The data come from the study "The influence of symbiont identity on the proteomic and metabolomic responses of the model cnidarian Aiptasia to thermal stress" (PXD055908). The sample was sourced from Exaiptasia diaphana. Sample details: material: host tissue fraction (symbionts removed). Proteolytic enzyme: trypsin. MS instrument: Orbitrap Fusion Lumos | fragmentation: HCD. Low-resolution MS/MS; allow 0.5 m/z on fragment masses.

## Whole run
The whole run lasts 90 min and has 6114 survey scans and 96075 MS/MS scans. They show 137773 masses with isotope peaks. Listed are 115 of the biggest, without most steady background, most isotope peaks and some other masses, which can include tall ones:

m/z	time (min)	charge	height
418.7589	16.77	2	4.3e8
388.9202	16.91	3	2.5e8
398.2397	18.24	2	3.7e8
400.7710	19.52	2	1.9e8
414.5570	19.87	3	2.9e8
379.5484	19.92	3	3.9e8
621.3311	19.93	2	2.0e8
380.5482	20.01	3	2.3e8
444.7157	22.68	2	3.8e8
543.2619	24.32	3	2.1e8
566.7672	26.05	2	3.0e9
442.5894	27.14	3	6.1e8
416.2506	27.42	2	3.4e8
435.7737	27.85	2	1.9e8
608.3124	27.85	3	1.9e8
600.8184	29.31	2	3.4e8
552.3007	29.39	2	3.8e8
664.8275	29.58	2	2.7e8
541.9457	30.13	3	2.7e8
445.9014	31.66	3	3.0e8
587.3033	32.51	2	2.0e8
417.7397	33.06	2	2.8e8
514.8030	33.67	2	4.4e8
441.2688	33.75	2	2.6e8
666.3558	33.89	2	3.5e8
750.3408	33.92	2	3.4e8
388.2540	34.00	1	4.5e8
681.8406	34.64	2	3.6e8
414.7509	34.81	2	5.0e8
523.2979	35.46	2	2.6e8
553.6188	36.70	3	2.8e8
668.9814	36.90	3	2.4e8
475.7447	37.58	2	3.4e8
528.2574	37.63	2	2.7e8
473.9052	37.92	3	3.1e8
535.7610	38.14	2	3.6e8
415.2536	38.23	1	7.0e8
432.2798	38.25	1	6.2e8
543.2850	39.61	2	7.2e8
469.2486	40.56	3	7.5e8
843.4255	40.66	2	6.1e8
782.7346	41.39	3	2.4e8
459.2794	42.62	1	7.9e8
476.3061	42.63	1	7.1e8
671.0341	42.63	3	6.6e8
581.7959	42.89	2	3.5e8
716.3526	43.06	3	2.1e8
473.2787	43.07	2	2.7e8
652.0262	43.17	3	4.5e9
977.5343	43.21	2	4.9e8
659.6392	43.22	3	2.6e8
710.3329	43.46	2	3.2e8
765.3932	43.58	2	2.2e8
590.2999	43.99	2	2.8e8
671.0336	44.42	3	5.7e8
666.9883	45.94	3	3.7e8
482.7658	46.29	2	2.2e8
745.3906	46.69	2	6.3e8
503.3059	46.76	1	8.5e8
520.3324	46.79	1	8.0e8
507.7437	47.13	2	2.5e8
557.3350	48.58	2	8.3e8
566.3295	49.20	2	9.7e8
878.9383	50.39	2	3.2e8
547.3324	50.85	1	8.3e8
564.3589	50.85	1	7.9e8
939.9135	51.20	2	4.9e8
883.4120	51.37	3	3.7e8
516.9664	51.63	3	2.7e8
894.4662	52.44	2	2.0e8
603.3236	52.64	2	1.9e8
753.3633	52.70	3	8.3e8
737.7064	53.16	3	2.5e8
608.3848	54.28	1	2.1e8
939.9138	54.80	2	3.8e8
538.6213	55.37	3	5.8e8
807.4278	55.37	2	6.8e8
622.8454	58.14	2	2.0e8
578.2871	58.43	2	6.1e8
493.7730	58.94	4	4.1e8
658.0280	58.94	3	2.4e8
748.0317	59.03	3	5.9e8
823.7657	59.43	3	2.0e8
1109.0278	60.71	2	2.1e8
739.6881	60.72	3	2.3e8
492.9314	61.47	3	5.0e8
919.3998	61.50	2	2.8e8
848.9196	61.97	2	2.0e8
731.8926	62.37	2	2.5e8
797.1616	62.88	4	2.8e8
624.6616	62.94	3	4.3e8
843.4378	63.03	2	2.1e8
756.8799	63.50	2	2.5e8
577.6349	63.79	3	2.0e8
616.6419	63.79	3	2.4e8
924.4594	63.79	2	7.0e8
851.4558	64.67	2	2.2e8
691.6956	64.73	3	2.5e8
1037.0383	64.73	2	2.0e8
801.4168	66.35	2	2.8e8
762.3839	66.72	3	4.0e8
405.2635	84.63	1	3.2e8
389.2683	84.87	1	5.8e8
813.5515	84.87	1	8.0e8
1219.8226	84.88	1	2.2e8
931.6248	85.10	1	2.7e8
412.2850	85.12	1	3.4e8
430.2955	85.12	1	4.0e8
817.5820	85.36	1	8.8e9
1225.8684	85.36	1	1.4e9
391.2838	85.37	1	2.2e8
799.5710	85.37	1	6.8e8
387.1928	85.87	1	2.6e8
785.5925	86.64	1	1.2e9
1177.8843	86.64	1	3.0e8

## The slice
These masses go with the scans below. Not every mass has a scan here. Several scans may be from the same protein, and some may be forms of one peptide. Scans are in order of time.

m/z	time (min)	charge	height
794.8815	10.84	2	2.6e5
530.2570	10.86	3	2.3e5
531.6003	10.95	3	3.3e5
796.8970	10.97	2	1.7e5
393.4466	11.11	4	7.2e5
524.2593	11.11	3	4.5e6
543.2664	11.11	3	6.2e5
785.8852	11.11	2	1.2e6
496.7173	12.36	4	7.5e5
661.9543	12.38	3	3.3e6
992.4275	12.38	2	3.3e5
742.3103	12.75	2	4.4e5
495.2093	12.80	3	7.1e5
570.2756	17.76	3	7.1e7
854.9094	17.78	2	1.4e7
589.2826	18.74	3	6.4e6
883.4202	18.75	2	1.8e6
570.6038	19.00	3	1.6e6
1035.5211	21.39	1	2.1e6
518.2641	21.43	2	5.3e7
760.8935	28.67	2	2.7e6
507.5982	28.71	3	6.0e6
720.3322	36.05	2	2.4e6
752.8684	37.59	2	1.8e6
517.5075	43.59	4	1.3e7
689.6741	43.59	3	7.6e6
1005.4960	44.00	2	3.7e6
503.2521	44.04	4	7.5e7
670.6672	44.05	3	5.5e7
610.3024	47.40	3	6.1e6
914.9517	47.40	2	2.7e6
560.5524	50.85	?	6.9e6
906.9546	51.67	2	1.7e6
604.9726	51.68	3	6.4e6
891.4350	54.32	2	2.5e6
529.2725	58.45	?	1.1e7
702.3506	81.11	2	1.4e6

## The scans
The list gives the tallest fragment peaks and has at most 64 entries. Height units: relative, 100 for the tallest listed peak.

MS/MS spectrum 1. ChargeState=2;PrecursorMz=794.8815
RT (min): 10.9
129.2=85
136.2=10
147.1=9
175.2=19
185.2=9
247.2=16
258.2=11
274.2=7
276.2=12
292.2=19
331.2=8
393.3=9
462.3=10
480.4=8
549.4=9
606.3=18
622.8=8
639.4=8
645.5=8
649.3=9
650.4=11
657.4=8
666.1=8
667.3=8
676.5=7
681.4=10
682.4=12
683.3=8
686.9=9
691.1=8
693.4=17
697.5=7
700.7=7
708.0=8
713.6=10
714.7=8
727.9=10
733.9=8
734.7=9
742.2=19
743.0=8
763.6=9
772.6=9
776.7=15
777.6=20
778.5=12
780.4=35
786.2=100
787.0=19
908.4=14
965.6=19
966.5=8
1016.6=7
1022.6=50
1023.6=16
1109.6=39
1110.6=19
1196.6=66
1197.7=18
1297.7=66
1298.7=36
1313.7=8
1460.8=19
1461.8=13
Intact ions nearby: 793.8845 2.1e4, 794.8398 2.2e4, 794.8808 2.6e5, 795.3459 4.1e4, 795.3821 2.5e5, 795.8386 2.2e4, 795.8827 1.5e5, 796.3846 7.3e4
Peak annotations: 175.2 is y1 | 276.2 is y2 | 549.4 is y5 | 693.4 is y7 | 780.4 is y8 | 908.4 is y9 | 965.6 is y10 | 1022.6 is y11 | 1109.6 is y12 | 1196.6 is y13 | 1297.7 is y14 | 649.3 is y14(2+) | 1460.8 is y15 | 292.2 is b2 | 393.3 is b3 | 480.4 is b4 | 681.4 is b7 | 1313.7 is b14 | 657.4 is b14(2+) | 708.0 is b15(2+) | 258.2 is y2-H2O | 676.5 is y7-NH3 | 274.2 is b2-H2O | 462.3 is y4 or b4-H2O | 606.3 is y6 or b6-H2O | 786.2 is precursor-H2O(2+) | 136.2 is imm. Y | 1023.6 is y11+i | 1110.6 is y12+i | 1197.7 is y13+i | 1298.7 is y14+i | 1461.8 is y15+i
Call: KYTSSGGQSSGSSVTR (near certain)
Protein: Uncharacterized protein (A0A913WWE5)

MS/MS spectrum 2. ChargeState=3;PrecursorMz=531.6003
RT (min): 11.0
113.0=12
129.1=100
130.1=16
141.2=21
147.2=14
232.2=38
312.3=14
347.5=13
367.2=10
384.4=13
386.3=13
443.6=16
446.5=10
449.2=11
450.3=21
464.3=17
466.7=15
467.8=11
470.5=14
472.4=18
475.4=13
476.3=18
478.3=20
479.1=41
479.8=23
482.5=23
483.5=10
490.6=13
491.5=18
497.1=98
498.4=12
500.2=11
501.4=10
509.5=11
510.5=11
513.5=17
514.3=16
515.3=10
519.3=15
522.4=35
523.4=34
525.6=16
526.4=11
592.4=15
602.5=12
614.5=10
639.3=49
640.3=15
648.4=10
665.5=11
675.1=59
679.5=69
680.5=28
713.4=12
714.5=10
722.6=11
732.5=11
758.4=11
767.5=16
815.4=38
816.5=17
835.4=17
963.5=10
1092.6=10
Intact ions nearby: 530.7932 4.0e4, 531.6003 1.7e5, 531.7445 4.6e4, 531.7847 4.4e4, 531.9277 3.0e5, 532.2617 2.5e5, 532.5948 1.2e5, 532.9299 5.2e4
Peak annotations: 147.2 is y1 | 464.3 is y4 | 592.4 is y5 | 679.5 is y6 | 835.4 is y8 | 490.6 is y10(2+) | 513.5 is b5 | 614.5 is b6 | 758.4 is b8 | 815.4 is b9 | 129.1 is y1-H2O | 680.5 is y6+i | 816.5 is b9+i
Call: TSRPATSGGVSQSTEK (near certain)
Protein: Uncharacterized protein (A0A913WWE5)

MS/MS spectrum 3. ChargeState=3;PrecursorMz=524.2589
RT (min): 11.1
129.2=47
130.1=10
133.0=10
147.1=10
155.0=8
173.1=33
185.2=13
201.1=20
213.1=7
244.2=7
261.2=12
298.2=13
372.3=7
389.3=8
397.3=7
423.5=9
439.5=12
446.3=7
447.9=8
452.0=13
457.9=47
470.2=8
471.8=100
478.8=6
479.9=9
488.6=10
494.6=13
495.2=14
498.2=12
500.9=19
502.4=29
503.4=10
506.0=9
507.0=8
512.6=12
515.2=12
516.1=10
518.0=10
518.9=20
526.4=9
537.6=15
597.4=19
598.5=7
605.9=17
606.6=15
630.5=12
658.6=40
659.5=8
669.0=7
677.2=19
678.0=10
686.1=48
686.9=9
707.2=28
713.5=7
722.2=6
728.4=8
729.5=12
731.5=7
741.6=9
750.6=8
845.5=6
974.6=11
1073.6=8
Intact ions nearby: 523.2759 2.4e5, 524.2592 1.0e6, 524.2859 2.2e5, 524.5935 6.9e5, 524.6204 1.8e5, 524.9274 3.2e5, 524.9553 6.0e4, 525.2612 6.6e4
Peak annotations: 147.1 is y1 | 261.2 is y2 | 389.3 is y3 | 502.4 is y4 | 630.5 is y5 | 731.5 is y6 | 845.5 is y7 | 423.5 is y7(2+) | 974.6 is y8 | 1073.6 is y9 | 537.6 is y9(2+) | 605.9 is y10(2+) | 686.1 is y11(2+) | 457.9 is y11(3+) | 750.6 is y12(2+) | 500.9 is y12(3+) | 201.1 is b2 | 498.2 is b4 | 597.4 is b5 | 129.2 is y1-H2O | 244.2 is y2-NH3 | 372.3 is y3-NH3 | 478.8 is y8-H2O(2+) | 741.6 is y12-H2O(2+) | 526.4 is b9-H2O(2+) | 173.1 is a2 | 503.4 is y4+i | 598.5 is b5+i
Call: AEC(+57.02)HVENTKLQNK (near certain)
Protein: Uncharacterized protein (A0A913WWE5)

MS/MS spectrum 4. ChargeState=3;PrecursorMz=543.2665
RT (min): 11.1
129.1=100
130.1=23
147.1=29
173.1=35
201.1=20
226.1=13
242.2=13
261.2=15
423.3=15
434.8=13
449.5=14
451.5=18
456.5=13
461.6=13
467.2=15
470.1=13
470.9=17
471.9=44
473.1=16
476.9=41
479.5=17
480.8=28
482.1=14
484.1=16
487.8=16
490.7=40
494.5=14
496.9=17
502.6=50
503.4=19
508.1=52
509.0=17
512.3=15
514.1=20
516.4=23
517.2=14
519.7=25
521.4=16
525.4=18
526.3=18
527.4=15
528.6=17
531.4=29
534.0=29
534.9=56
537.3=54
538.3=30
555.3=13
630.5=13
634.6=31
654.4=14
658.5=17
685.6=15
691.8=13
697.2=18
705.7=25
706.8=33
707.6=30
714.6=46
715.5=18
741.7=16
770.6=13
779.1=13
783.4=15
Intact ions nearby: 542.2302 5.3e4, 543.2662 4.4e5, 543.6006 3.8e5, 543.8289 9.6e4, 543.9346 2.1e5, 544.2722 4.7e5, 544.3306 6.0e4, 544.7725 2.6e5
Compared with scan 3, this peptide measures about 57.02 Da heavier. The peaks in common include scan 3's b2, y1, y2, y4 and y5. Moved by the same mass, divided by the ion's charge: that scan's b4 to 555.3, y10(2+) to 634.6, y11(2+) to 714.6, y11(3+) to 476.9, y12(2+) to 779.1.
Peak annotations: 147.1 is y1 | 261.2 is y2 | 502.6 is y4 | 630.5 is y5 | 487.8 is y8(2+) | 634.6 is y10(2+) | 714.6 is y11(2+) | 476.9 is y11(3+) | 779.1 is y12(2+) | 201.1 is b2 | 555.3 is b4 | 783.4 is b6 | 449.5 is b7(2+) | 741.7 is b12(2+) | 129.1 is y1-H2O | 490.7 is b8-H2O(2+) | 173.1 is a2 | 423.3 is y7(2+) or y10(3+) | 503.4 is y4+i
Call: AEC(+57.02)H(+57.02)VENTKLQNK (likely)
Protein: Uncharacterized protein (A0A913WWE5), if the peptide is right

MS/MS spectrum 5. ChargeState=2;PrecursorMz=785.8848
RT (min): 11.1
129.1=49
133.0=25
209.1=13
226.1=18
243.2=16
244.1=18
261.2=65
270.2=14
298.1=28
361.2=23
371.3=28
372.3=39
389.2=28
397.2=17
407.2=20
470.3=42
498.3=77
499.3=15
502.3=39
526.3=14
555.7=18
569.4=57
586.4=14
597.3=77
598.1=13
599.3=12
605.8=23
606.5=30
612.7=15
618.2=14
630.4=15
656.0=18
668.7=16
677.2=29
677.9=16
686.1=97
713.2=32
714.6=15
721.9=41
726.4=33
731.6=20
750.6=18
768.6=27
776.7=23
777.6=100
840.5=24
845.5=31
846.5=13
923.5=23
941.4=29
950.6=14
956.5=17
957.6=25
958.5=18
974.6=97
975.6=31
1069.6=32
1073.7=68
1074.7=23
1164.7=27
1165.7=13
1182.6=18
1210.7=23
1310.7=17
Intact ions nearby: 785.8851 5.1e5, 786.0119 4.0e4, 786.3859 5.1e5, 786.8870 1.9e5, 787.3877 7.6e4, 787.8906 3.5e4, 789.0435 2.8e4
The same neutral mass as scan 3, at another charge and at about the same time. The peaks in common include that scan's y5, y6, y7, y8, y9, y10(2+), y11(2+) and y12(2+).
Peak annotations: 261.2 is y2 | 389.2 is y3 | 502.3 is y4 | 630.4 is y5 | 731.6 is y6 | 845.5 is y7 | 974.6 is y8 | 1073.7 is y9 | 1210.7 is y10 | 605.8 is y10(2+) | 686.1 is y11(2+) | 750.6 is y12(2+) | 361.2 is b3 | 498.3 is b4 | 597.3 is b5 | 726.4 is b6 | 840.5 is b7 | 941.4 is b8 | 1069.6 is b9 | 1182.6 is b10 | 1310.7 is b11 | 656.0 is b11(2+) | 129.1 is y1-H2O | 243.2 is y2-H2O | 244.1 is y2-NH3 | 371.3 is y3-H2O | 372.3 is y3-NH3 | 957.6 is y8-NH3 | 923.5 is b8-H2O | 1164.7 is b10-H2O | 470.3 is a4 | 499.3 is b4+i | 598.1 is b5+i | 846.5 is y7+i | 958.5 is y8-NH3+i | 975.6 is y8+i | 1074.7 is y9+i | 1165.7 is b10-H2O+i
Call: AEC(+57.02)HVENTKLQNK (near certain)
Protein: Uncharacterized protein (A0A913WWE5)

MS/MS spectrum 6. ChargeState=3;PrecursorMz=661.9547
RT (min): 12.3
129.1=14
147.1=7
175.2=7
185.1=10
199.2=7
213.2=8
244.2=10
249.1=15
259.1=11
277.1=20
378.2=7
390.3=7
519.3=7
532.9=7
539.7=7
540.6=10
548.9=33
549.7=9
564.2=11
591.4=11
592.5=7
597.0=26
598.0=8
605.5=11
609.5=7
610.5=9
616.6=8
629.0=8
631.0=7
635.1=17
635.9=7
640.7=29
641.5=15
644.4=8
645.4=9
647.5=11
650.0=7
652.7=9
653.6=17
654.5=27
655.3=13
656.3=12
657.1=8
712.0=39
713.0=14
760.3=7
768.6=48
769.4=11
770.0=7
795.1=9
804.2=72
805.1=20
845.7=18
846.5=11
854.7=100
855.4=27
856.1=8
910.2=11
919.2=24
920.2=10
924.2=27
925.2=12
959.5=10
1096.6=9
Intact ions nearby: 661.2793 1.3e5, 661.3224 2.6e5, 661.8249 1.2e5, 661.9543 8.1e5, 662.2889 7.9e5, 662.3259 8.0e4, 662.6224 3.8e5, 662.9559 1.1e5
Peak annotations: 175.2 is y1 | 390.3 is y3 | 519.3 is y4 | 647.5 is y5 | 597.0 is y9(2+) | 654.5 is y10(2+) | 712.0 is y11(2+) | 768.6 is y12(2+) | 804.2 is y13(2+) | 854.7 is y14(2+) | 919.2 is y15(2+) | 277.1 is b2 | 378.2 is b3 | 645.4 is y10-H2O(2+) | 259.1 is b2-H2O | 249.1 is a2
Call: M(+15.99)ETALDDC(+57.02)NRDKESQR (near certain)
Protein: Uncharacterized protein (A0A913WWE5)

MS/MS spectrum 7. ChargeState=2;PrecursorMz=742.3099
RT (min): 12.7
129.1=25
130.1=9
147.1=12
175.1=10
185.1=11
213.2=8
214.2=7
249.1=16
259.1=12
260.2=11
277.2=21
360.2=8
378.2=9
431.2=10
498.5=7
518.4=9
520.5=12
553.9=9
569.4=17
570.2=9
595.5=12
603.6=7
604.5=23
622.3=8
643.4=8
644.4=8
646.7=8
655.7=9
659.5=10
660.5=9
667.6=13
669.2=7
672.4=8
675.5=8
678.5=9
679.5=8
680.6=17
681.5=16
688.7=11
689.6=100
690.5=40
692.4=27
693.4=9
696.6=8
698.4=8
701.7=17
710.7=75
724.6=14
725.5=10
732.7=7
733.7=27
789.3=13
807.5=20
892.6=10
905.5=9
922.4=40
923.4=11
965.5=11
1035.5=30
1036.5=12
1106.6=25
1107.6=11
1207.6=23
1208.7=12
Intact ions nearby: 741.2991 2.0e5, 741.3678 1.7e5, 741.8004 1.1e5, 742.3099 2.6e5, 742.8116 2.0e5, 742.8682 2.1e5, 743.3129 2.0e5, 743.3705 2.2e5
Against scan 6, the neutral mass is about 500.24 Da lighter. Shared peaks include scan 6's b2 and b3. Moved by the same mass, divided by the ion's charge: scan 6's y5 to 147.1 (y1 here), y12(2+) to 518.4 (y8(2+) here), y13(2+) to 553.9 (y9(2+) here), y14(2+) to 604.5 (y10(2+) here).
Peak annotations: 147.1 is y1 | 692.4 is y5 | 807.5 is y6 | 922.4 is y7 | 1035.5 is y8 | 518.4 is y8(2+) | 1106.6 is y9 | 553.9 is y9(2+) | 1207.6 is y10 | 604.5 is y10(2+) | 277.2 is b2 | 378.2 is b3 | 129.1 is y1-H2O | 675.5 is y5-NH3 | 259.1 is b2-H2O | 360.2 is b3-H2O | 431.2 is b4-H2O | 249.1 is a2 | 693.4 is y5+i | 923.4 is y7+i | 1036.5 is y8+i | 1107.6 is y9+i | 1208.7 is y10+i
Call: M(+15.99)ETALDDC(+57.02)NRDK (near certain)
Protein: Uncharacterized protein (A0A913WWE5)

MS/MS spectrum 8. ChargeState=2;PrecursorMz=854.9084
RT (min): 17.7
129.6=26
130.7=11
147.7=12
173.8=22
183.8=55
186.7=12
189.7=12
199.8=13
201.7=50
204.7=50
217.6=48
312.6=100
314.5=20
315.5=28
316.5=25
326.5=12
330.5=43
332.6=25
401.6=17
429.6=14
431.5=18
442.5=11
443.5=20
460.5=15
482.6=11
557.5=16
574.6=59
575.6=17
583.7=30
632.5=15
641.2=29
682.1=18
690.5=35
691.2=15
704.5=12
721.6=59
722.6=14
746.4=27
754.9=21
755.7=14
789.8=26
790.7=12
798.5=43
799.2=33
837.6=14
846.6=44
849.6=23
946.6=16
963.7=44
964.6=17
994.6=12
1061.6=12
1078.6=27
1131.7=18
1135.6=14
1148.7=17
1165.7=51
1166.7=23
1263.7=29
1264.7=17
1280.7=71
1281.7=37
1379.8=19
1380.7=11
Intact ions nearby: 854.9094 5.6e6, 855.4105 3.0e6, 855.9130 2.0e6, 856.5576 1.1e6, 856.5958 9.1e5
Peak annotations: 332.6 is y3 | 460.5 is y4 | 574.6 is y5 | 721.6 is y6 | 849.6 is y7 | 963.7 is y8 | 482.6 is y8(2+) | 1078.6 is y9 | 1165.7 is y10 | 583.7 is y10(2+) | 1280.7 is y11 | 641.2 is y11(2+) | 1379.8 is y12 | 690.5 is y12(2+) | 754.9 is y13(2+) | 798.5 is y14(2+) | 330.5 is b3 | 429.6 is b4 | 746.4 is b7 | 1135.6 is b10 | 704.5 is y6-NH3 | 946.6 is y8-NH3 | 1061.6 is y9-NH3 | 1148.7 is y10-NH3 | 1263.7 is y11-NH3 | 575.6 is y5+i | 722.6 is y6+i | 964.6 is y8+i | 1166.7 is y10+i | 1264.7 is y11-NH3+i | 1281.7 is y11+i | 1380.7 is y12+i
Call: ISEVDSDNKFNQQGK (near certain)
Protein: Uncharacterized protein (A0A913WWE5)

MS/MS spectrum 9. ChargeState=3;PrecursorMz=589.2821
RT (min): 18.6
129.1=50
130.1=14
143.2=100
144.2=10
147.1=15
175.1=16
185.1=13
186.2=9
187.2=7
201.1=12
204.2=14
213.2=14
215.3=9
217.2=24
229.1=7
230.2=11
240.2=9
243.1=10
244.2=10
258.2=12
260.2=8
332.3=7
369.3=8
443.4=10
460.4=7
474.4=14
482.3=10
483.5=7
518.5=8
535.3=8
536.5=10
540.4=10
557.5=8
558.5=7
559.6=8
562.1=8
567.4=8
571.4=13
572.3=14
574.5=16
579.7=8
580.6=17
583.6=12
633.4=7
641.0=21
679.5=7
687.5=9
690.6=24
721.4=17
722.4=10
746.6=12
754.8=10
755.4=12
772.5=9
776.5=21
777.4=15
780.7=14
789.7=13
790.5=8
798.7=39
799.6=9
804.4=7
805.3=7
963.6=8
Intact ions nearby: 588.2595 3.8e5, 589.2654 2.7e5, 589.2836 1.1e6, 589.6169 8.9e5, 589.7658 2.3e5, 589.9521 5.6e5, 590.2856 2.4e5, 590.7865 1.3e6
Relative to scan 8, the neutral mass is about 57.02 Da heavier. The peaks in common include that scan's y4, y6, y8, y8(2+), y11(2+), y12(2+), y13(2+) and y14(2+).
Peak annotations: 147.1 is y1 | 204.2 is y2 | 332.3 is y3 | 460.4 is y4 | 721.4 is y6 | 963.6 is y8 | 482.3 is y8(2+) | 641.0 is y11(2+) | 690.6 is y12(2+) | 754.8 is y13(2+) | 798.7 is y14(2+) | 258.2 is b2 | 129.1 is y1-H2O | 240.2 is b2-H2O | 369.3 is b3-H2O | 143.2 is a1 | 230.2 is a2 | 574.5 is y5 or y10-H2O(2+) | 722.4 is y6+i
Call: (+57.02)-ISEVDSDNKFNQQGK (very likely)
Protein: Uncharacterized protein (A0A913WWE5)

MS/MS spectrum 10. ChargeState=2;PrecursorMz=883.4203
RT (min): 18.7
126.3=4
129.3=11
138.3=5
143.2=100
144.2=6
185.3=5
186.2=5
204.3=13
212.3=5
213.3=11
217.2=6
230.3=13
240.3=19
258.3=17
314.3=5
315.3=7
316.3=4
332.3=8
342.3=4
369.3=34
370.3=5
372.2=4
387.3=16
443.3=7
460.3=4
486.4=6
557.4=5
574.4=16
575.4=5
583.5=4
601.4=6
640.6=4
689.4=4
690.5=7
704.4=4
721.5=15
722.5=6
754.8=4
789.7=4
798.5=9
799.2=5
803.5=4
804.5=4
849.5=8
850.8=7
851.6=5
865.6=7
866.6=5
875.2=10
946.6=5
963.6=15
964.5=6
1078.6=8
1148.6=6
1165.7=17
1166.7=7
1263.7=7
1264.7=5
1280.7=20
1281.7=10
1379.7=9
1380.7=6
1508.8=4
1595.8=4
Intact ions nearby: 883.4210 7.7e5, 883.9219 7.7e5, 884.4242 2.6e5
Same neutral mass as scan 9, at another charge and at about the same time. Recurring here: scan 9's b2, y2, y3, y4, y6, y8, y12(2+) and y14(2+).
Peak annotations: 204.3 is y2 | 332.3 is y3 | 460.3 is y4 | 574.4 is y5 | 721.5 is y6 | 849.5 is y7 | 963.6 is y8 | 1078.6 is y9 | 1165.7 is y10 | 1280.7 is y11 | 1379.7 is y12 | 690.5 is y12(2+) | 1508.8 is y13 | 1595.8 is y14 | 798.5 is y14(2+) | 258.3 is b2 | 387.3 is b3 | 486.4 is b4 | 601.4 is b5 | 803.5 is b7 | 129.3 is y1-H2O | 314.3 is y3-H2O | 315.3 is y3-NH3 | 443.3 is y4-NH3 | 557.4 is y5-NH3 | 704.4 is y6-NH3 | 946.6 is y8-NH3 | 1148.6 is y10-NH3 | 1263.7 is y11-NH3 | 240.3 is b2-H2O | 369.3 is b3-H2O | 143.2 is a1 | 230.3 is a2 | 370.3 is b3-H2O+i | 575.4 is y5+i | 722.5 is y6+i | 964.5 is y8+i | 1166.7 is y10+i | 1264.7 is y11-NH3+i | 1281.7 is y11+i | 1380.7 is y12+i
Call: (+57.02)-ISEVDSDNKFNQQGK (likely)
Protein: Uncharacterized protein (A0A913WWE5), if the peptide is right

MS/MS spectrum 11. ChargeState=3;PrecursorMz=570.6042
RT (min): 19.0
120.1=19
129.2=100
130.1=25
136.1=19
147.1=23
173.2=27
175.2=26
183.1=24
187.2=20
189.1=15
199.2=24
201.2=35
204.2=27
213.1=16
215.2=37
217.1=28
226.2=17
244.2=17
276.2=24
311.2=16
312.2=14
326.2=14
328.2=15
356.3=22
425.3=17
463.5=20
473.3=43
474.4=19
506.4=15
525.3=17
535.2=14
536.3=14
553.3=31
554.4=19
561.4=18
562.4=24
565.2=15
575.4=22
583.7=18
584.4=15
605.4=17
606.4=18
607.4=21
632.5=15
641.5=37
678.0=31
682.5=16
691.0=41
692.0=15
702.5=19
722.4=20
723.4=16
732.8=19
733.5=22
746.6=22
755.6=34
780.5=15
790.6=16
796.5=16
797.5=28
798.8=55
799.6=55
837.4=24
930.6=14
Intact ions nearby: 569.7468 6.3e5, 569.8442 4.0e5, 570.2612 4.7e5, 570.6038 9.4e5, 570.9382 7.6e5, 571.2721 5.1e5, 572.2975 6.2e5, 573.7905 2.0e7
Peak annotations: 147.1 is y1 | 204.2 is y2 | 575.4 is y5 | 722.4 is y6 | 641.5 is y11(2+) | 691.0 is y12(2+) | 755.6 is y13(2+) | 798.8 is y14(2+) | 201.2 is b2 | 215.2 is b4(2+) | 129.2 is y1-H2O | 183.1 is b2-H2O | 173.2 is a2 | 120.1 is imm. F
Call: ISEVDSDNKFNQQ(+0.98)GK (toss-up); else ISEVDSDNKFN(+0.98)QQGK (long shot); else ISEVDSDNKFNQ(+0.98)QGK (long shot)
The peaks do not settle the modification site.
Protein: Uncharacterized protein (A0A913WWE5)

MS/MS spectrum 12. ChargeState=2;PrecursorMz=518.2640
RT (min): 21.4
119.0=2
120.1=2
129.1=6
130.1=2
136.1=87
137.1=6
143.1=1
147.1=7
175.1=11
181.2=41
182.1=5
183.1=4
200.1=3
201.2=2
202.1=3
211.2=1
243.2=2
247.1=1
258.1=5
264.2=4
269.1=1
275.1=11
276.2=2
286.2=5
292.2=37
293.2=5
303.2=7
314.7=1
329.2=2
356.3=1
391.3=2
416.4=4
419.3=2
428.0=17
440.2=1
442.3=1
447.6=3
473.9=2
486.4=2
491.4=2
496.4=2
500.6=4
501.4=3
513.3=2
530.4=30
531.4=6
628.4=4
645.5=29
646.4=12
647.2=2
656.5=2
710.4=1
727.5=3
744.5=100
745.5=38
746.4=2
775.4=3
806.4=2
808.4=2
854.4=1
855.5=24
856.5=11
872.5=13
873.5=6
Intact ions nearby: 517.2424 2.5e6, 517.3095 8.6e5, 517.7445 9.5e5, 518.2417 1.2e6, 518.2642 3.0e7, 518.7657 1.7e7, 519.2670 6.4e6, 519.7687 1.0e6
Peak annotations: 175.1 is y1 | 303.2 is y2 | 416.4 is y3 | 530.4 is y4 | 645.5 is y5 | 744.5 is y6 | 872.5 is y7 | 292.2 is b2 | 391.3 is b3 | 286.2 is y2-NH3 | 628.4 is y5-NH3 | 727.5 is y6-NH3 | 855.5 is y7-NH3 | 428.0 is y7-H2O(2+) | 275.1 is b2-NH3 | 264.2 is a2 | 531.4 is y4+i | 646.4 is y5+i | 745.5 is y6+i | 856.5 is y7-NH3+i | 873.5 is y7+i
Call: YQVDNLQR (near certain)
Protein: Uncharacterized protein (A0A913WWE5)

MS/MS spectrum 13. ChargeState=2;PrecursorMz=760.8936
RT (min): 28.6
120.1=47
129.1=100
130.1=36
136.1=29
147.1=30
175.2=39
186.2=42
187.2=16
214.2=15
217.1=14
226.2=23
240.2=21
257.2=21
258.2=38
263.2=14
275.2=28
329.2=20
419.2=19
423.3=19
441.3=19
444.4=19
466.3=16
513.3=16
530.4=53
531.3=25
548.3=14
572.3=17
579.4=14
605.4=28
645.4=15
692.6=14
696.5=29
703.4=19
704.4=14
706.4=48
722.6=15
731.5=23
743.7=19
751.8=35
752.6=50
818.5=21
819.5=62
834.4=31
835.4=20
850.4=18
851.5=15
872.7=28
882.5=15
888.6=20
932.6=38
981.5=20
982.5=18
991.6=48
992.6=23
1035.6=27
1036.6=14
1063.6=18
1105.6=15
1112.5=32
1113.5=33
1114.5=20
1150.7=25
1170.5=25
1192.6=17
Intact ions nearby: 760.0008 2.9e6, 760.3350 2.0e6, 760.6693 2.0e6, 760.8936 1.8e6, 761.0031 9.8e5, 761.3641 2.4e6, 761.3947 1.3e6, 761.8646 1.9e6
Relative to scan 12, this peptide measures about 485.26 Da heavier. Recurring here: that scan's y1, y4 and y5.
Peak annotations: 175.2 is y1 | 530.4 is y4 | 645.4 is y5 | 1035.6 is y8 | 696.5 is y11(2+) | 217.1 is b2 | 991.6 is b8 | 1105.6 is b9 | 513.3 is y4-NH3 | 751.8 is precursor-H2O(2+) | 136.1 is imm. Y | 992.6 is b8+i | 1036.6 is y8+i
Call: ESLRYQVDNLQR (near certain)
Protein: Uncharacterized protein (A0A913WWE5)

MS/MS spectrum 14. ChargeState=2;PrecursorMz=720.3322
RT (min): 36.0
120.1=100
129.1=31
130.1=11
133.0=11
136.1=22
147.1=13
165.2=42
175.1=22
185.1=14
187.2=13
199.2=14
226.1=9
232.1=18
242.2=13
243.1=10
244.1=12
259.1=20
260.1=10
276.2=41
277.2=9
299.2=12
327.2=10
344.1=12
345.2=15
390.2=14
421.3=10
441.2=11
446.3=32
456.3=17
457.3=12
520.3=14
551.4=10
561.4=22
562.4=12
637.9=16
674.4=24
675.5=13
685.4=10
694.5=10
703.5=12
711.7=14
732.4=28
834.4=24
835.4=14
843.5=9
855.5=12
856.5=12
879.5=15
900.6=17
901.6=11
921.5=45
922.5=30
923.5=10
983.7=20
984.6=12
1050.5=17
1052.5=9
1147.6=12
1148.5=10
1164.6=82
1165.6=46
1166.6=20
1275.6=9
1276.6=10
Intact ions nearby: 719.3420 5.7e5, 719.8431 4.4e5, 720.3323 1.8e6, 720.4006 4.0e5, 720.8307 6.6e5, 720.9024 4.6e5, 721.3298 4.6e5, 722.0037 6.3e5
Peak annotations: 175.1 is y1 | 232.1 is y2 | 345.2 is y3 | 446.3 is y4 | 561.4 is y5 | 674.4 is y6 | 834.4 is y7 | 921.5 is y8 | 1050.5 is y9 | 1164.6 is y10 | 276.2 is b2 | 390.2 is b3 | 879.5 is b7 | 327.2 is y3-H2O | 1147.6 is y10-NH3 | 1275.6 is y11-NH3 | 259.1 is b2-NH3 | 675.5 is y6+i | 835.4 is y7+i | 922.5 is y8+i | 1148.5 is y10-NH3+i | 1165.6 is y10+i
Call: FQNESC(+57.02)LDTLGR (near certain)
Protein: Dynactin subunit 3 (A0A913Y725)

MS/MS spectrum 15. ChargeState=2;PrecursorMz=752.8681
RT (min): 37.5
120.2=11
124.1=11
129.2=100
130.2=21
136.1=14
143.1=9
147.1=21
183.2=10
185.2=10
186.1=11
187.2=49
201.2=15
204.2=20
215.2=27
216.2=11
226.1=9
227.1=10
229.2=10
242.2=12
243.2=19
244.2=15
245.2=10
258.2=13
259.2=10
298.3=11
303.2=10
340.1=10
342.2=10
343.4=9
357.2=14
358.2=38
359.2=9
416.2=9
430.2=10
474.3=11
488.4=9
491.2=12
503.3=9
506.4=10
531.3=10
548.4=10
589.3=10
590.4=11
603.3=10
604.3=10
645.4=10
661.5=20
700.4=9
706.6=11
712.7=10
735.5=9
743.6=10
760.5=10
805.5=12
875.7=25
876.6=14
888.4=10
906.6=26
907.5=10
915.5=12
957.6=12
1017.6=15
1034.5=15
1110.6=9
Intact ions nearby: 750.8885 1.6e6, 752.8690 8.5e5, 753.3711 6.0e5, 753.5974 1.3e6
Peak annotations: 147.1 is y1 | 204.2 is y2 | 303.2 is y3 | 416.2 is y4 | 531.3 is y5 | 645.4 is y6 | 805.5 is y7 | 906.6 is y8 | 1034.5 is y9 | 243.2 is b2 | 358.2 is b3 | 700.4 is b6 | 129.2 is y1-H2O | 186.1 is y2-H2O | 187.2 is y2-NH3 | 888.4 is y8-H2O | 340.1 is b3-H2O | 215.2 is a2 | 359.2 is b3+i | 907.5 is y8+i
Call: LEDLQTC(+57.02)NDLVGK (near certain)
Protein: Oxysterol-binding protein (A0A913WYW9)

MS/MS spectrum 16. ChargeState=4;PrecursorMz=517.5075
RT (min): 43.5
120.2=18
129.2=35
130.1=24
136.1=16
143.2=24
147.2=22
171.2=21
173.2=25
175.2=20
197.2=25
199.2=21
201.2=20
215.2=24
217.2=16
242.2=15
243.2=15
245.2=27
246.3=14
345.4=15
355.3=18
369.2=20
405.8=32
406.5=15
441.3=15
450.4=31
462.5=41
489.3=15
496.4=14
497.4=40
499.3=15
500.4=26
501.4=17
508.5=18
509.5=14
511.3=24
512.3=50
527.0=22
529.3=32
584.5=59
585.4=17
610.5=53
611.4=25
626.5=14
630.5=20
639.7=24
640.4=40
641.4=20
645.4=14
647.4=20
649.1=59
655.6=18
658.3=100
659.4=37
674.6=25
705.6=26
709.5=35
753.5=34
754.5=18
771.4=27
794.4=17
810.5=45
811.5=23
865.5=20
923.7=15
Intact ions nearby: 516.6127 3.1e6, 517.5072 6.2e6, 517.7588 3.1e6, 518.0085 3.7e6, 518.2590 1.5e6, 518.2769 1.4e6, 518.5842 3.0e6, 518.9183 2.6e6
Peak annotations: 175.2 is y1 | 369.2 is y2 | 497.4 is y3 | 610.5 is y4 | 709.5 is y5 | 355.3 is y5(2+) | 810.5 is y6 | 405.8 is y6(2+) | 923.7 is y7 | 462.5 is y7(2+) | 527.0 is y8(2+) | 584.5 is y9(2+) | 649.1 is y10(2+) | 705.6 is y11(2+) | 529.3 is b4 | 658.3 is b5 | 771.4 is b6 | 508.5 is b8(2+) | 511.3 is b4-H2O | 512.3 is b4-NH3 | 499.3 is b8-H2O(2+) | 611.4 is y4+i | 659.4 is b5+i | 811.5 is y6+i
Call: ERNEELEDELTVLQH(+57.02)R (very likely)
Protein: Uncharacterized protein (A0A913WWE5)

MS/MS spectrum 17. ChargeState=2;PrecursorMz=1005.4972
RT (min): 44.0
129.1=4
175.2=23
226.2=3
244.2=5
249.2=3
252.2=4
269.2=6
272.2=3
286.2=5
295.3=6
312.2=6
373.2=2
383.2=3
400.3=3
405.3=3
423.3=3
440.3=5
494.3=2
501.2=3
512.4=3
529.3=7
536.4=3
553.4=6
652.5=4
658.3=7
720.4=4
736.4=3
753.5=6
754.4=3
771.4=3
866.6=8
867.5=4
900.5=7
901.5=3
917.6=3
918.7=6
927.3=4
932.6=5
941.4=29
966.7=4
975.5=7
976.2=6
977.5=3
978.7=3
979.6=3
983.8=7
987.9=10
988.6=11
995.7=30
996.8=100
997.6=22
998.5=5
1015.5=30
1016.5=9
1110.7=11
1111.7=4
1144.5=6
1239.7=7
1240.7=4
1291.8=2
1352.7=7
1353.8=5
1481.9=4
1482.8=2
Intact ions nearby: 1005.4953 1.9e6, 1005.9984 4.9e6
Compared with scan 16, the neutral mass is about 57.02 Da lighter. Recurring here: that scan's b4, b5, b6 and y1. Shifted by that mass: scan 16's y2 to 312.2, y3 to 440.3, y4 to 553.4, y5 to 652.5, y7 to 866.6.
Peak annotations: 175.2 is y1 | 312.2 is y2 | 440.3 is y3 | 553.4 is y4 | 652.5 is y5 | 866.6 is y7 | 995.7 is y8 | 1110.7 is y9 | 1352.7 is y11 | 1481.9 is y12 | 941.4 is y15(2+) | 286.2 is b2 | 400.3 is b3 | 529.3 is b4 | 658.3 is b5 | 771.4 is b6 | 900.5 is b7 | 1015.5 is b8 | 1144.5 is b9 | 295.3 is y2-NH3 | 423.3 is y3-NH3 | 536.4 is y4-NH3 | 736.4 is y6-NH3 | 977.5 is y8-H2O | 978.7 is y8-NH3 | 269.2 is b2-NH3 | 383.2 is b3-NH3 | 512.4 is b4-NH3 | 501.2 is a4 | 996.8 is precursor-H2O(2+) | 867.5 is y7+i | 901.5 is b7+i | 1016.5 is b8+i | 1111.7 is y9+i | 1353.8 is y11+i | 1482.8 is y12+i
Call: ERNEELEDELTVLQHR (near certain)
Protein: Uncharacterized protein (A0A913WWE5)

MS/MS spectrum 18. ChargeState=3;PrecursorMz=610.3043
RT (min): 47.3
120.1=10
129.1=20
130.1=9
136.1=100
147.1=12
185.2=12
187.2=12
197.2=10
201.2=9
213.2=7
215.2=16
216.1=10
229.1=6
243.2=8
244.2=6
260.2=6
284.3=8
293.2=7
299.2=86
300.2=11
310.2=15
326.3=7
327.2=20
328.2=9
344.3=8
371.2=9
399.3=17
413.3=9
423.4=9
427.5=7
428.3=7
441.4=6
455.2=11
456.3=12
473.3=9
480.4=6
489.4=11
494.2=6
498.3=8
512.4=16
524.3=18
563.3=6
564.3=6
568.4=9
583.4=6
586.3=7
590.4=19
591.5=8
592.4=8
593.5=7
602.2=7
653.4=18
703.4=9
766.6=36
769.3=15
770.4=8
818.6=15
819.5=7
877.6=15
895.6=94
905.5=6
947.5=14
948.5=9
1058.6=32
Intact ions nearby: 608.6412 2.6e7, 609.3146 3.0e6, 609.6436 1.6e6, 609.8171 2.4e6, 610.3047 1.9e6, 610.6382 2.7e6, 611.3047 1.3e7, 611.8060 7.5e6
Peak annotations: 147.1 is y1 | 260.2 is y2 | 489.4 is y4 | 590.4 is y5 | 703.4 is y6 | 818.6 is y7 | 947.5 is y8 | 494.2 is b4 | 769.3 is b6 | 129.1 is y1-H2O | 243.2 is y2-NH3 | 371.2 is y3-NH3 | 136.1 is imm. Y | 591.5 is y5+i | 770.4 is b6+i | 819.5 is y7+i | 948.5 is y8+i
Call: SKYDM(+15.99)QIEDLTTQLK (near certain)
Protein: Uncharacterized protein (A0A913WWE5)

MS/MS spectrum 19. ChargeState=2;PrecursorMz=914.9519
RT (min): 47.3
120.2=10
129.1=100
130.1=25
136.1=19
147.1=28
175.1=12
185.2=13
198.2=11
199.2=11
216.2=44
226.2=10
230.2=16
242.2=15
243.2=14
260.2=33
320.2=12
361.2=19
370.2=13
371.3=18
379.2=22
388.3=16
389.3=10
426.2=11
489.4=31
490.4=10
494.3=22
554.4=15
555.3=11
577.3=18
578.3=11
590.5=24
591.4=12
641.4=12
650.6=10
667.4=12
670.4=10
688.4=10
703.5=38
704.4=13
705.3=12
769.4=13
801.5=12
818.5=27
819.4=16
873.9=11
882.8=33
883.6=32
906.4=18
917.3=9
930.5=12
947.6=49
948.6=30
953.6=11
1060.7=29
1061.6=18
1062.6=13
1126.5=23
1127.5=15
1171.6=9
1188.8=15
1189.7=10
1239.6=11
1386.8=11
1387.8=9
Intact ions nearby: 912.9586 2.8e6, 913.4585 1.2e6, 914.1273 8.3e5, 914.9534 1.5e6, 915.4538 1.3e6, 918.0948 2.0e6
Same neutral mass as scan 18, at another charge and at about the same time. Recurring here: scan 18's b6, y1, y2, y4, y5, y6, y7 and y8.
Peak annotations: 147.1 is y1 | 260.2 is y2 | 388.3 is y3 | 489.4 is y4 | 590.5 is y5 | 703.5 is y6 | 818.5 is y7 | 947.6 is y8 | 1060.7 is y9 | 1188.8 is y10 | 216.2 is b2 | 379.2 is b3 | 494.3 is b4 | 641.4 is b5 | 769.4 is b6 | 1126.5 is b9 | 1239.6 is b10 | 129.1 is y1-H2O | 242.2 is y2-H2O | 370.2 is y3-H2O | 371.3 is y3-NH3 | 801.5 is y7-NH3 | 930.5 is y8-NH3 | 1171.6 is y10-NH3 | 198.2 is b2-H2O | 361.2 is b3-H2O | 136.1 is imm. Y | 490.4 is y4+i | 591.4 is y5+i | 704.4 is y6+i | 819.4 is y7+i | 948.6 is y8+i | 1061.6 is y9+i | 1127.5 is b9+i | 1189.7 is y10+i
Call: SKYDM(+15.99)QIEDLTTQLK (near certain)
Protein: Uncharacterized protein (A0A913WWE5)

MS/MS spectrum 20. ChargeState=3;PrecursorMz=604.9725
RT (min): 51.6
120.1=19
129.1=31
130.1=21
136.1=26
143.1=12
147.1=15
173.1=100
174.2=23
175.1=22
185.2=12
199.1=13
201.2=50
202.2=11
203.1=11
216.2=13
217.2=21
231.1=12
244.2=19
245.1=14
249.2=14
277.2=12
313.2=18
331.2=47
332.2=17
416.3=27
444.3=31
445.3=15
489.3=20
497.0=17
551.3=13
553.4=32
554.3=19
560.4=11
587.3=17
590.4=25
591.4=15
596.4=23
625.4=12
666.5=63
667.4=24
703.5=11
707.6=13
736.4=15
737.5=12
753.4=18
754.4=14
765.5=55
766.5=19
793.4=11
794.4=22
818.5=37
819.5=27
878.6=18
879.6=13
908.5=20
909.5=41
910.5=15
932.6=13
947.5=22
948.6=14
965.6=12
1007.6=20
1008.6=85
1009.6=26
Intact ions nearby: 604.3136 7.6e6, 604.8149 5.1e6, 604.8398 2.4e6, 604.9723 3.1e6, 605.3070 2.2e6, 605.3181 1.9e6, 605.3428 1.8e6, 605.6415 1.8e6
Relative to scan 19, the neutral mass is about 15.99 Da lighter. Recurring here: that scan's b2, y1, y4, y5, y6, y7 and y8. Moved by the same mass: that scan's b5 to 625.4, b6 to 753.4.
Peak annotations: 147.1 is y1 | 489.3 is y4 | 590.4 is y5 | 703.5 is y6 | 818.5 is y7 | 947.5 is y8 | 216.2 is b2 | 625.4 is b5 | 313.2 is b5(2+) | 753.4 is b6 | 129.1 is y1-H2O | 199.1 is b2-NH3 | 736.4 is b6-NH3 | 136.1 is imm. Y | 948.6 is y8+i
Call: SKYDMQIEDLTTQLK (very likely)
Protein: Uncharacterized protein (A0A913WWE5)

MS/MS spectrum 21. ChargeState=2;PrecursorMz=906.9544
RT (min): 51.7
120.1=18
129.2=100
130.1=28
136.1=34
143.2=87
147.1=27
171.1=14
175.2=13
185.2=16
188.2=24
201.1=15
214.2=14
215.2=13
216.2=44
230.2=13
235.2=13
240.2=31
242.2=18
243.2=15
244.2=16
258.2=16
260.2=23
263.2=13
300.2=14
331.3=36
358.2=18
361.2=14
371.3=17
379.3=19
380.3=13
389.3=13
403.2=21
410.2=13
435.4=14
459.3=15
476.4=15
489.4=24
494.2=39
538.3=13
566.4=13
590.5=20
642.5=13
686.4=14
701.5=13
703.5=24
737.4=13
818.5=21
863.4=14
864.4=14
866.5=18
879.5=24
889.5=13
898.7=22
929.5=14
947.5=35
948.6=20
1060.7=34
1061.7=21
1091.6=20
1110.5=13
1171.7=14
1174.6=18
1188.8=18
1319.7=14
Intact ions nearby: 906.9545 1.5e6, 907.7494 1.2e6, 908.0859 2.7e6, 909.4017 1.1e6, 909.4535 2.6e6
Same neutral mass as scan 20, at another charge and at about the same time. Recurring here: that scan's b2, y1, y4, y5, y6, y7 and y8.
Peak annotations: 147.1 is y1 | 260.2 is y2 | 489.4 is y4 | 590.5 is y5 | 703.5 is y6 | 818.5 is y7 | 947.5 is y8 | 1060.7 is y9 | 1188.8 is y10 | 1319.7 is y11 | 216.2 is b2 | 379.3 is b3 | 494.2 is b4 | 866.5 is b7 | 1110.5 is b9 | 129.2 is y1-H2O | 242.2 is y2-H2O | 929.5 is y8-H2O | 1171.7 is y10-NH3 | 361.2 is b3-H2O | 476.4 is b4-H2O | 188.2 is a2 | 136.1 is imm. Y | 948.6 is y8+i | 1061.7 is y9+i
Call: SKYDMQIEDLTTQLK (near certain)
Protein: Uncharacterized protein (A0A913WWE5)

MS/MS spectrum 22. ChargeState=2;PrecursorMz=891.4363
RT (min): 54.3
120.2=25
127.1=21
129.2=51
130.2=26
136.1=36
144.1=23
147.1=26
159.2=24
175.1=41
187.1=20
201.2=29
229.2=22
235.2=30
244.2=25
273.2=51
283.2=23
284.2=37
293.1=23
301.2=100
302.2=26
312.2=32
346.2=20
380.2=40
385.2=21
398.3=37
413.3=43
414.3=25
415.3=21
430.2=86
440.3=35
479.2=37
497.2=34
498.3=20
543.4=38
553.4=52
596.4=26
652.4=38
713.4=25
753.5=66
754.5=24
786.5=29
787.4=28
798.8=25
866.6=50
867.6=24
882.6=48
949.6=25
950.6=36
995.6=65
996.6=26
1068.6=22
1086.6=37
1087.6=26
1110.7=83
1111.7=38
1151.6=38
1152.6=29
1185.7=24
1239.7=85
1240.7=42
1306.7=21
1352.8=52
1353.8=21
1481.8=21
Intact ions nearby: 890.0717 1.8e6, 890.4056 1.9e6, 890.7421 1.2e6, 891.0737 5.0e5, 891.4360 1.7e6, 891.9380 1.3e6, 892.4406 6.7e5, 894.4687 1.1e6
Relative to scan 17, this peptide measures about 228.12 Da lighter. The peaks in common include that scan's y3, y4, y5, y7, y8, y9, y11 and y12. Shifted by that mass: that scan's b4 to 301.2 (b2 here), b5 to 430.2 (b3 here), b6 to 543.4 (b4 here).
Peak annotations: 175.1 is y1 | 312.2 is y2 | 440.3 is y3 | 553.4 is y4 | 652.4 is y5 | 753.5 is y6 | 866.6 is y7 | 995.6 is y8 | 1110.7 is y9 | 1239.7 is y10 | 1352.8 is y11 | 1481.8 is y12 | 301.2 is b2 | 430.2 is b3 | 543.4 is b4 | 283.2 is b2-H2O | 284.2 is b2-NH3 | 413.3 is b3-NH3 | 144.1 is a1 | 273.2 is a2 | 882.6 is precursor-H2O(2+) | 754.5 is y6+i | 867.6 is y7+i | 996.6 is y8+i | 1111.7 is y9+i | 1240.7 is y10+i | 1353.8 is y11+i
Call: (+57.02)-NEELEDELTVLQHR (toss-up); else NE(+57.02)ELEDELTVLQHR (long shot)
The peaks do not settle the modification site.
Protein: Uncharacterized protein (A0A913WWE5), if the peptide is right

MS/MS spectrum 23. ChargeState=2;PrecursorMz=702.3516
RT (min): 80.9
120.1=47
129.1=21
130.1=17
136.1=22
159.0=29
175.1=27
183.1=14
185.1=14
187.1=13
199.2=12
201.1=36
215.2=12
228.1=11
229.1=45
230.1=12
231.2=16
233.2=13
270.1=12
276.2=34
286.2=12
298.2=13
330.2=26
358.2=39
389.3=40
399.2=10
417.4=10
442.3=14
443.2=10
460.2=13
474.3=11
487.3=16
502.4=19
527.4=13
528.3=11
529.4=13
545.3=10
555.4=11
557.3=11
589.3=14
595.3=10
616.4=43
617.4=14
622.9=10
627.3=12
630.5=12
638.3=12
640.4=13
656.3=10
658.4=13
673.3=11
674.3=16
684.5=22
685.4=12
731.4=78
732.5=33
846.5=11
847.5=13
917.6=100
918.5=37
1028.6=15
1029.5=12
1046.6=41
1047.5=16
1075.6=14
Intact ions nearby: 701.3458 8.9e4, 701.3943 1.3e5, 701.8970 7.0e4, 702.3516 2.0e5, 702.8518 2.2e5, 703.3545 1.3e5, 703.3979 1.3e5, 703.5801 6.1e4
Peak annotations: 175.1 is y1 | 276.2 is y2 | 389.3 is y3 | 502.4 is y4 | 616.4 is y5 | 731.4 is y6 | 917.6 is y7 | 1046.6 is y8 | 358.2 is b3 | 487.3 is b4 | 673.3 is b5 | 1028.6 is y8-H2O | 656.3 is b5-NH3 | 231.2 is a2 | 330.2 is a3 | 120.1 is imm. F | 159.0 is imm. W | 617.4 is y5+i | 732.5 is y6+i | 918.5 is y7+i | 1029.5 is y8-H2O+i | 1047.5 is y8+i
Call: (-17.03)-QFVEWDNILTR (near certain)
Protein: Dynactin subunit 3 (A0A913Y725)

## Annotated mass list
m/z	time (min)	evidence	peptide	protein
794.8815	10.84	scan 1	KYTSSGGQSSGSSVTR	Uncharacterized protein (A0A913WWE5)
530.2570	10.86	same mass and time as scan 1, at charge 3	KYTSSGGQSSGSSVTR	Uncharacterized protein (A0A913WWE5)
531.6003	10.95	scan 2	TSRPATSGGVSQSTEK	Uncharacterized protein (A0A913WWE5)
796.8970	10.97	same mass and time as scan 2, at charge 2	TSRPATSGGVSQSTEK	Uncharacterized protein (A0A913WWE5)
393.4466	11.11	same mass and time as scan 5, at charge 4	AEC(+57.02)HVENTKLQNK	Uncharacterized protein (A0A913WWE5)
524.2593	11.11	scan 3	AEC(+57.02)HVENTKLQNK	Uncharacterized protein (A0A913WWE5)
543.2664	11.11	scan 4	AEC(+57.02)H(+57.02)VENTKLQNK (uncertain)	Uncharacterized protein (A0A913WWE5), if the peptide is right
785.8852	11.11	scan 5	AEC(+57.02)HVENTKLQNK	Uncharacterized protein (A0A913WWE5)
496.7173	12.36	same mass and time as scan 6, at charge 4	M(+15.99)ETALDDC(+57.02)NRDKESQR	Uncharacterized protein (A0A913WWE5)
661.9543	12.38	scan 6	M(+15.99)ETALDDC(+57.02)NRDKESQR	Uncharacterized protein (A0A913WWE5)
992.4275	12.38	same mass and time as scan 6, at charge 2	M(+15.99)ETALDDC(+57.02)NRDKESQR	Uncharacterized protein (A0A913WWE5)
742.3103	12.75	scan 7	M(+15.99)ETALDDC(+57.02)NRDK	Uncharacterized protein (A0A913WWE5)
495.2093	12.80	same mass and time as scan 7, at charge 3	M(+15.99)ETALDDC(+57.02)NRDK	Uncharacterized protein (A0A913WWE5)
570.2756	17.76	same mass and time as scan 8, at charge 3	ISEVDSDNKFNQQGK	Uncharacterized protein (A0A913WWE5)
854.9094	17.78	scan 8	ISEVDSDNKFNQQGK	Uncharacterized protein (A0A913WWE5)
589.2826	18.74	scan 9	(+57.02)-ISEVDSDNKFNQQGK	Uncharacterized protein (A0A913WWE5)
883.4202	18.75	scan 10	(+57.02)-ISEVDSDNKFNQQGK (uncertain)	Uncharacterized protein (A0A913WWE5), if the peptide is right
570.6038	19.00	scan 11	ISEVDSDNKFNQQ(+0.98)GK (site uncertain)	Uncharacterized protein (A0A913WWE5)
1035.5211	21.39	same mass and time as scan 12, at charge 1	YQVDNLQR	Uncharacterized protein (A0A913WWE5)
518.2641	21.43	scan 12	YQVDNLQR	Uncharacterized protein (A0A913WWE5)
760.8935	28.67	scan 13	ESLRYQVDNLQR	Uncharacterized protein (A0A913WWE5)
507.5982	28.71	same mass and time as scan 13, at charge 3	ESLRYQVDNLQR	Uncharacterized protein (A0A913WWE5)
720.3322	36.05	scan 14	FQNESC(+57.02)LDTLGR	Dynactin subunit 3 (A0A913Y725)
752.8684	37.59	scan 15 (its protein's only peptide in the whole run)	LEDLQTC(+57.02)NDLVGK	Oxysterol-binding protein (A0A913WYW9) (rests on one peptide)
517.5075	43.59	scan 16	ERNEELEDELTVLQH(+57.02)R	Uncharacterized protein (A0A913WWE5)
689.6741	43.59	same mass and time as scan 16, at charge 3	ERNEELEDELTVLQH(+57.02)R	Uncharacterized protein (A0A913WWE5)
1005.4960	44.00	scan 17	ERNEELEDELTVLQHR	Uncharacterized protein (A0A913WWE5)
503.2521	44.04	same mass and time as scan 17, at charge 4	ERNEELEDELTVLQHR	Uncharacterized protein (A0A913WWE5)
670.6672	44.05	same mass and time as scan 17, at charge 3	ERNEELEDELTVLQHR	Uncharacterized protein (A0A913WWE5)
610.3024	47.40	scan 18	SKYDM(+15.99)QIEDLTTQLK	Uncharacterized protein (A0A913WWE5)
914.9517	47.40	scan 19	SKYDM(+15.99)QIEDLTTQLK	Uncharacterized protein (A0A913WWE5)
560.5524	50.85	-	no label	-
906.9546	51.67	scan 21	SKYDMQIEDLTTQLK	Uncharacterized protein (A0A913WWE5)
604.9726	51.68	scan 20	SKYDMQIEDLTTQLK	Uncharacterized protein (A0A913WWE5)
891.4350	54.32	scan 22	(+57.02)-NEELEDELTVLQHR (uncertain)	Uncharacterized protein (A0A913WWE5), if the peptide is right
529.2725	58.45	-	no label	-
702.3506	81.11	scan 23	(-17.03)-QFVEWDNILTR	Dynactin subunit 3 (A0A913Y725)

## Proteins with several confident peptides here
- Scans 1, 2, 3, 5, 6, 7, 8, 9, 11, 12, 13, 16, 17, 18, 19, 20 and 21: 10 peptides of Uncharacterized protein (A0A913WWE5). These scans cover residues 2620-2663, 2667-2682, 2690-2704, 2711-2722 and 2749-2780 of its 2825 residues. Scans 4, 10 and 22 may belong here too.
- Scans 14 and 23: 2 peptides of Dynactin subunit 3 (A0A913Y725). These scans cover residues 33-44 and 169-179 of its 190 residues.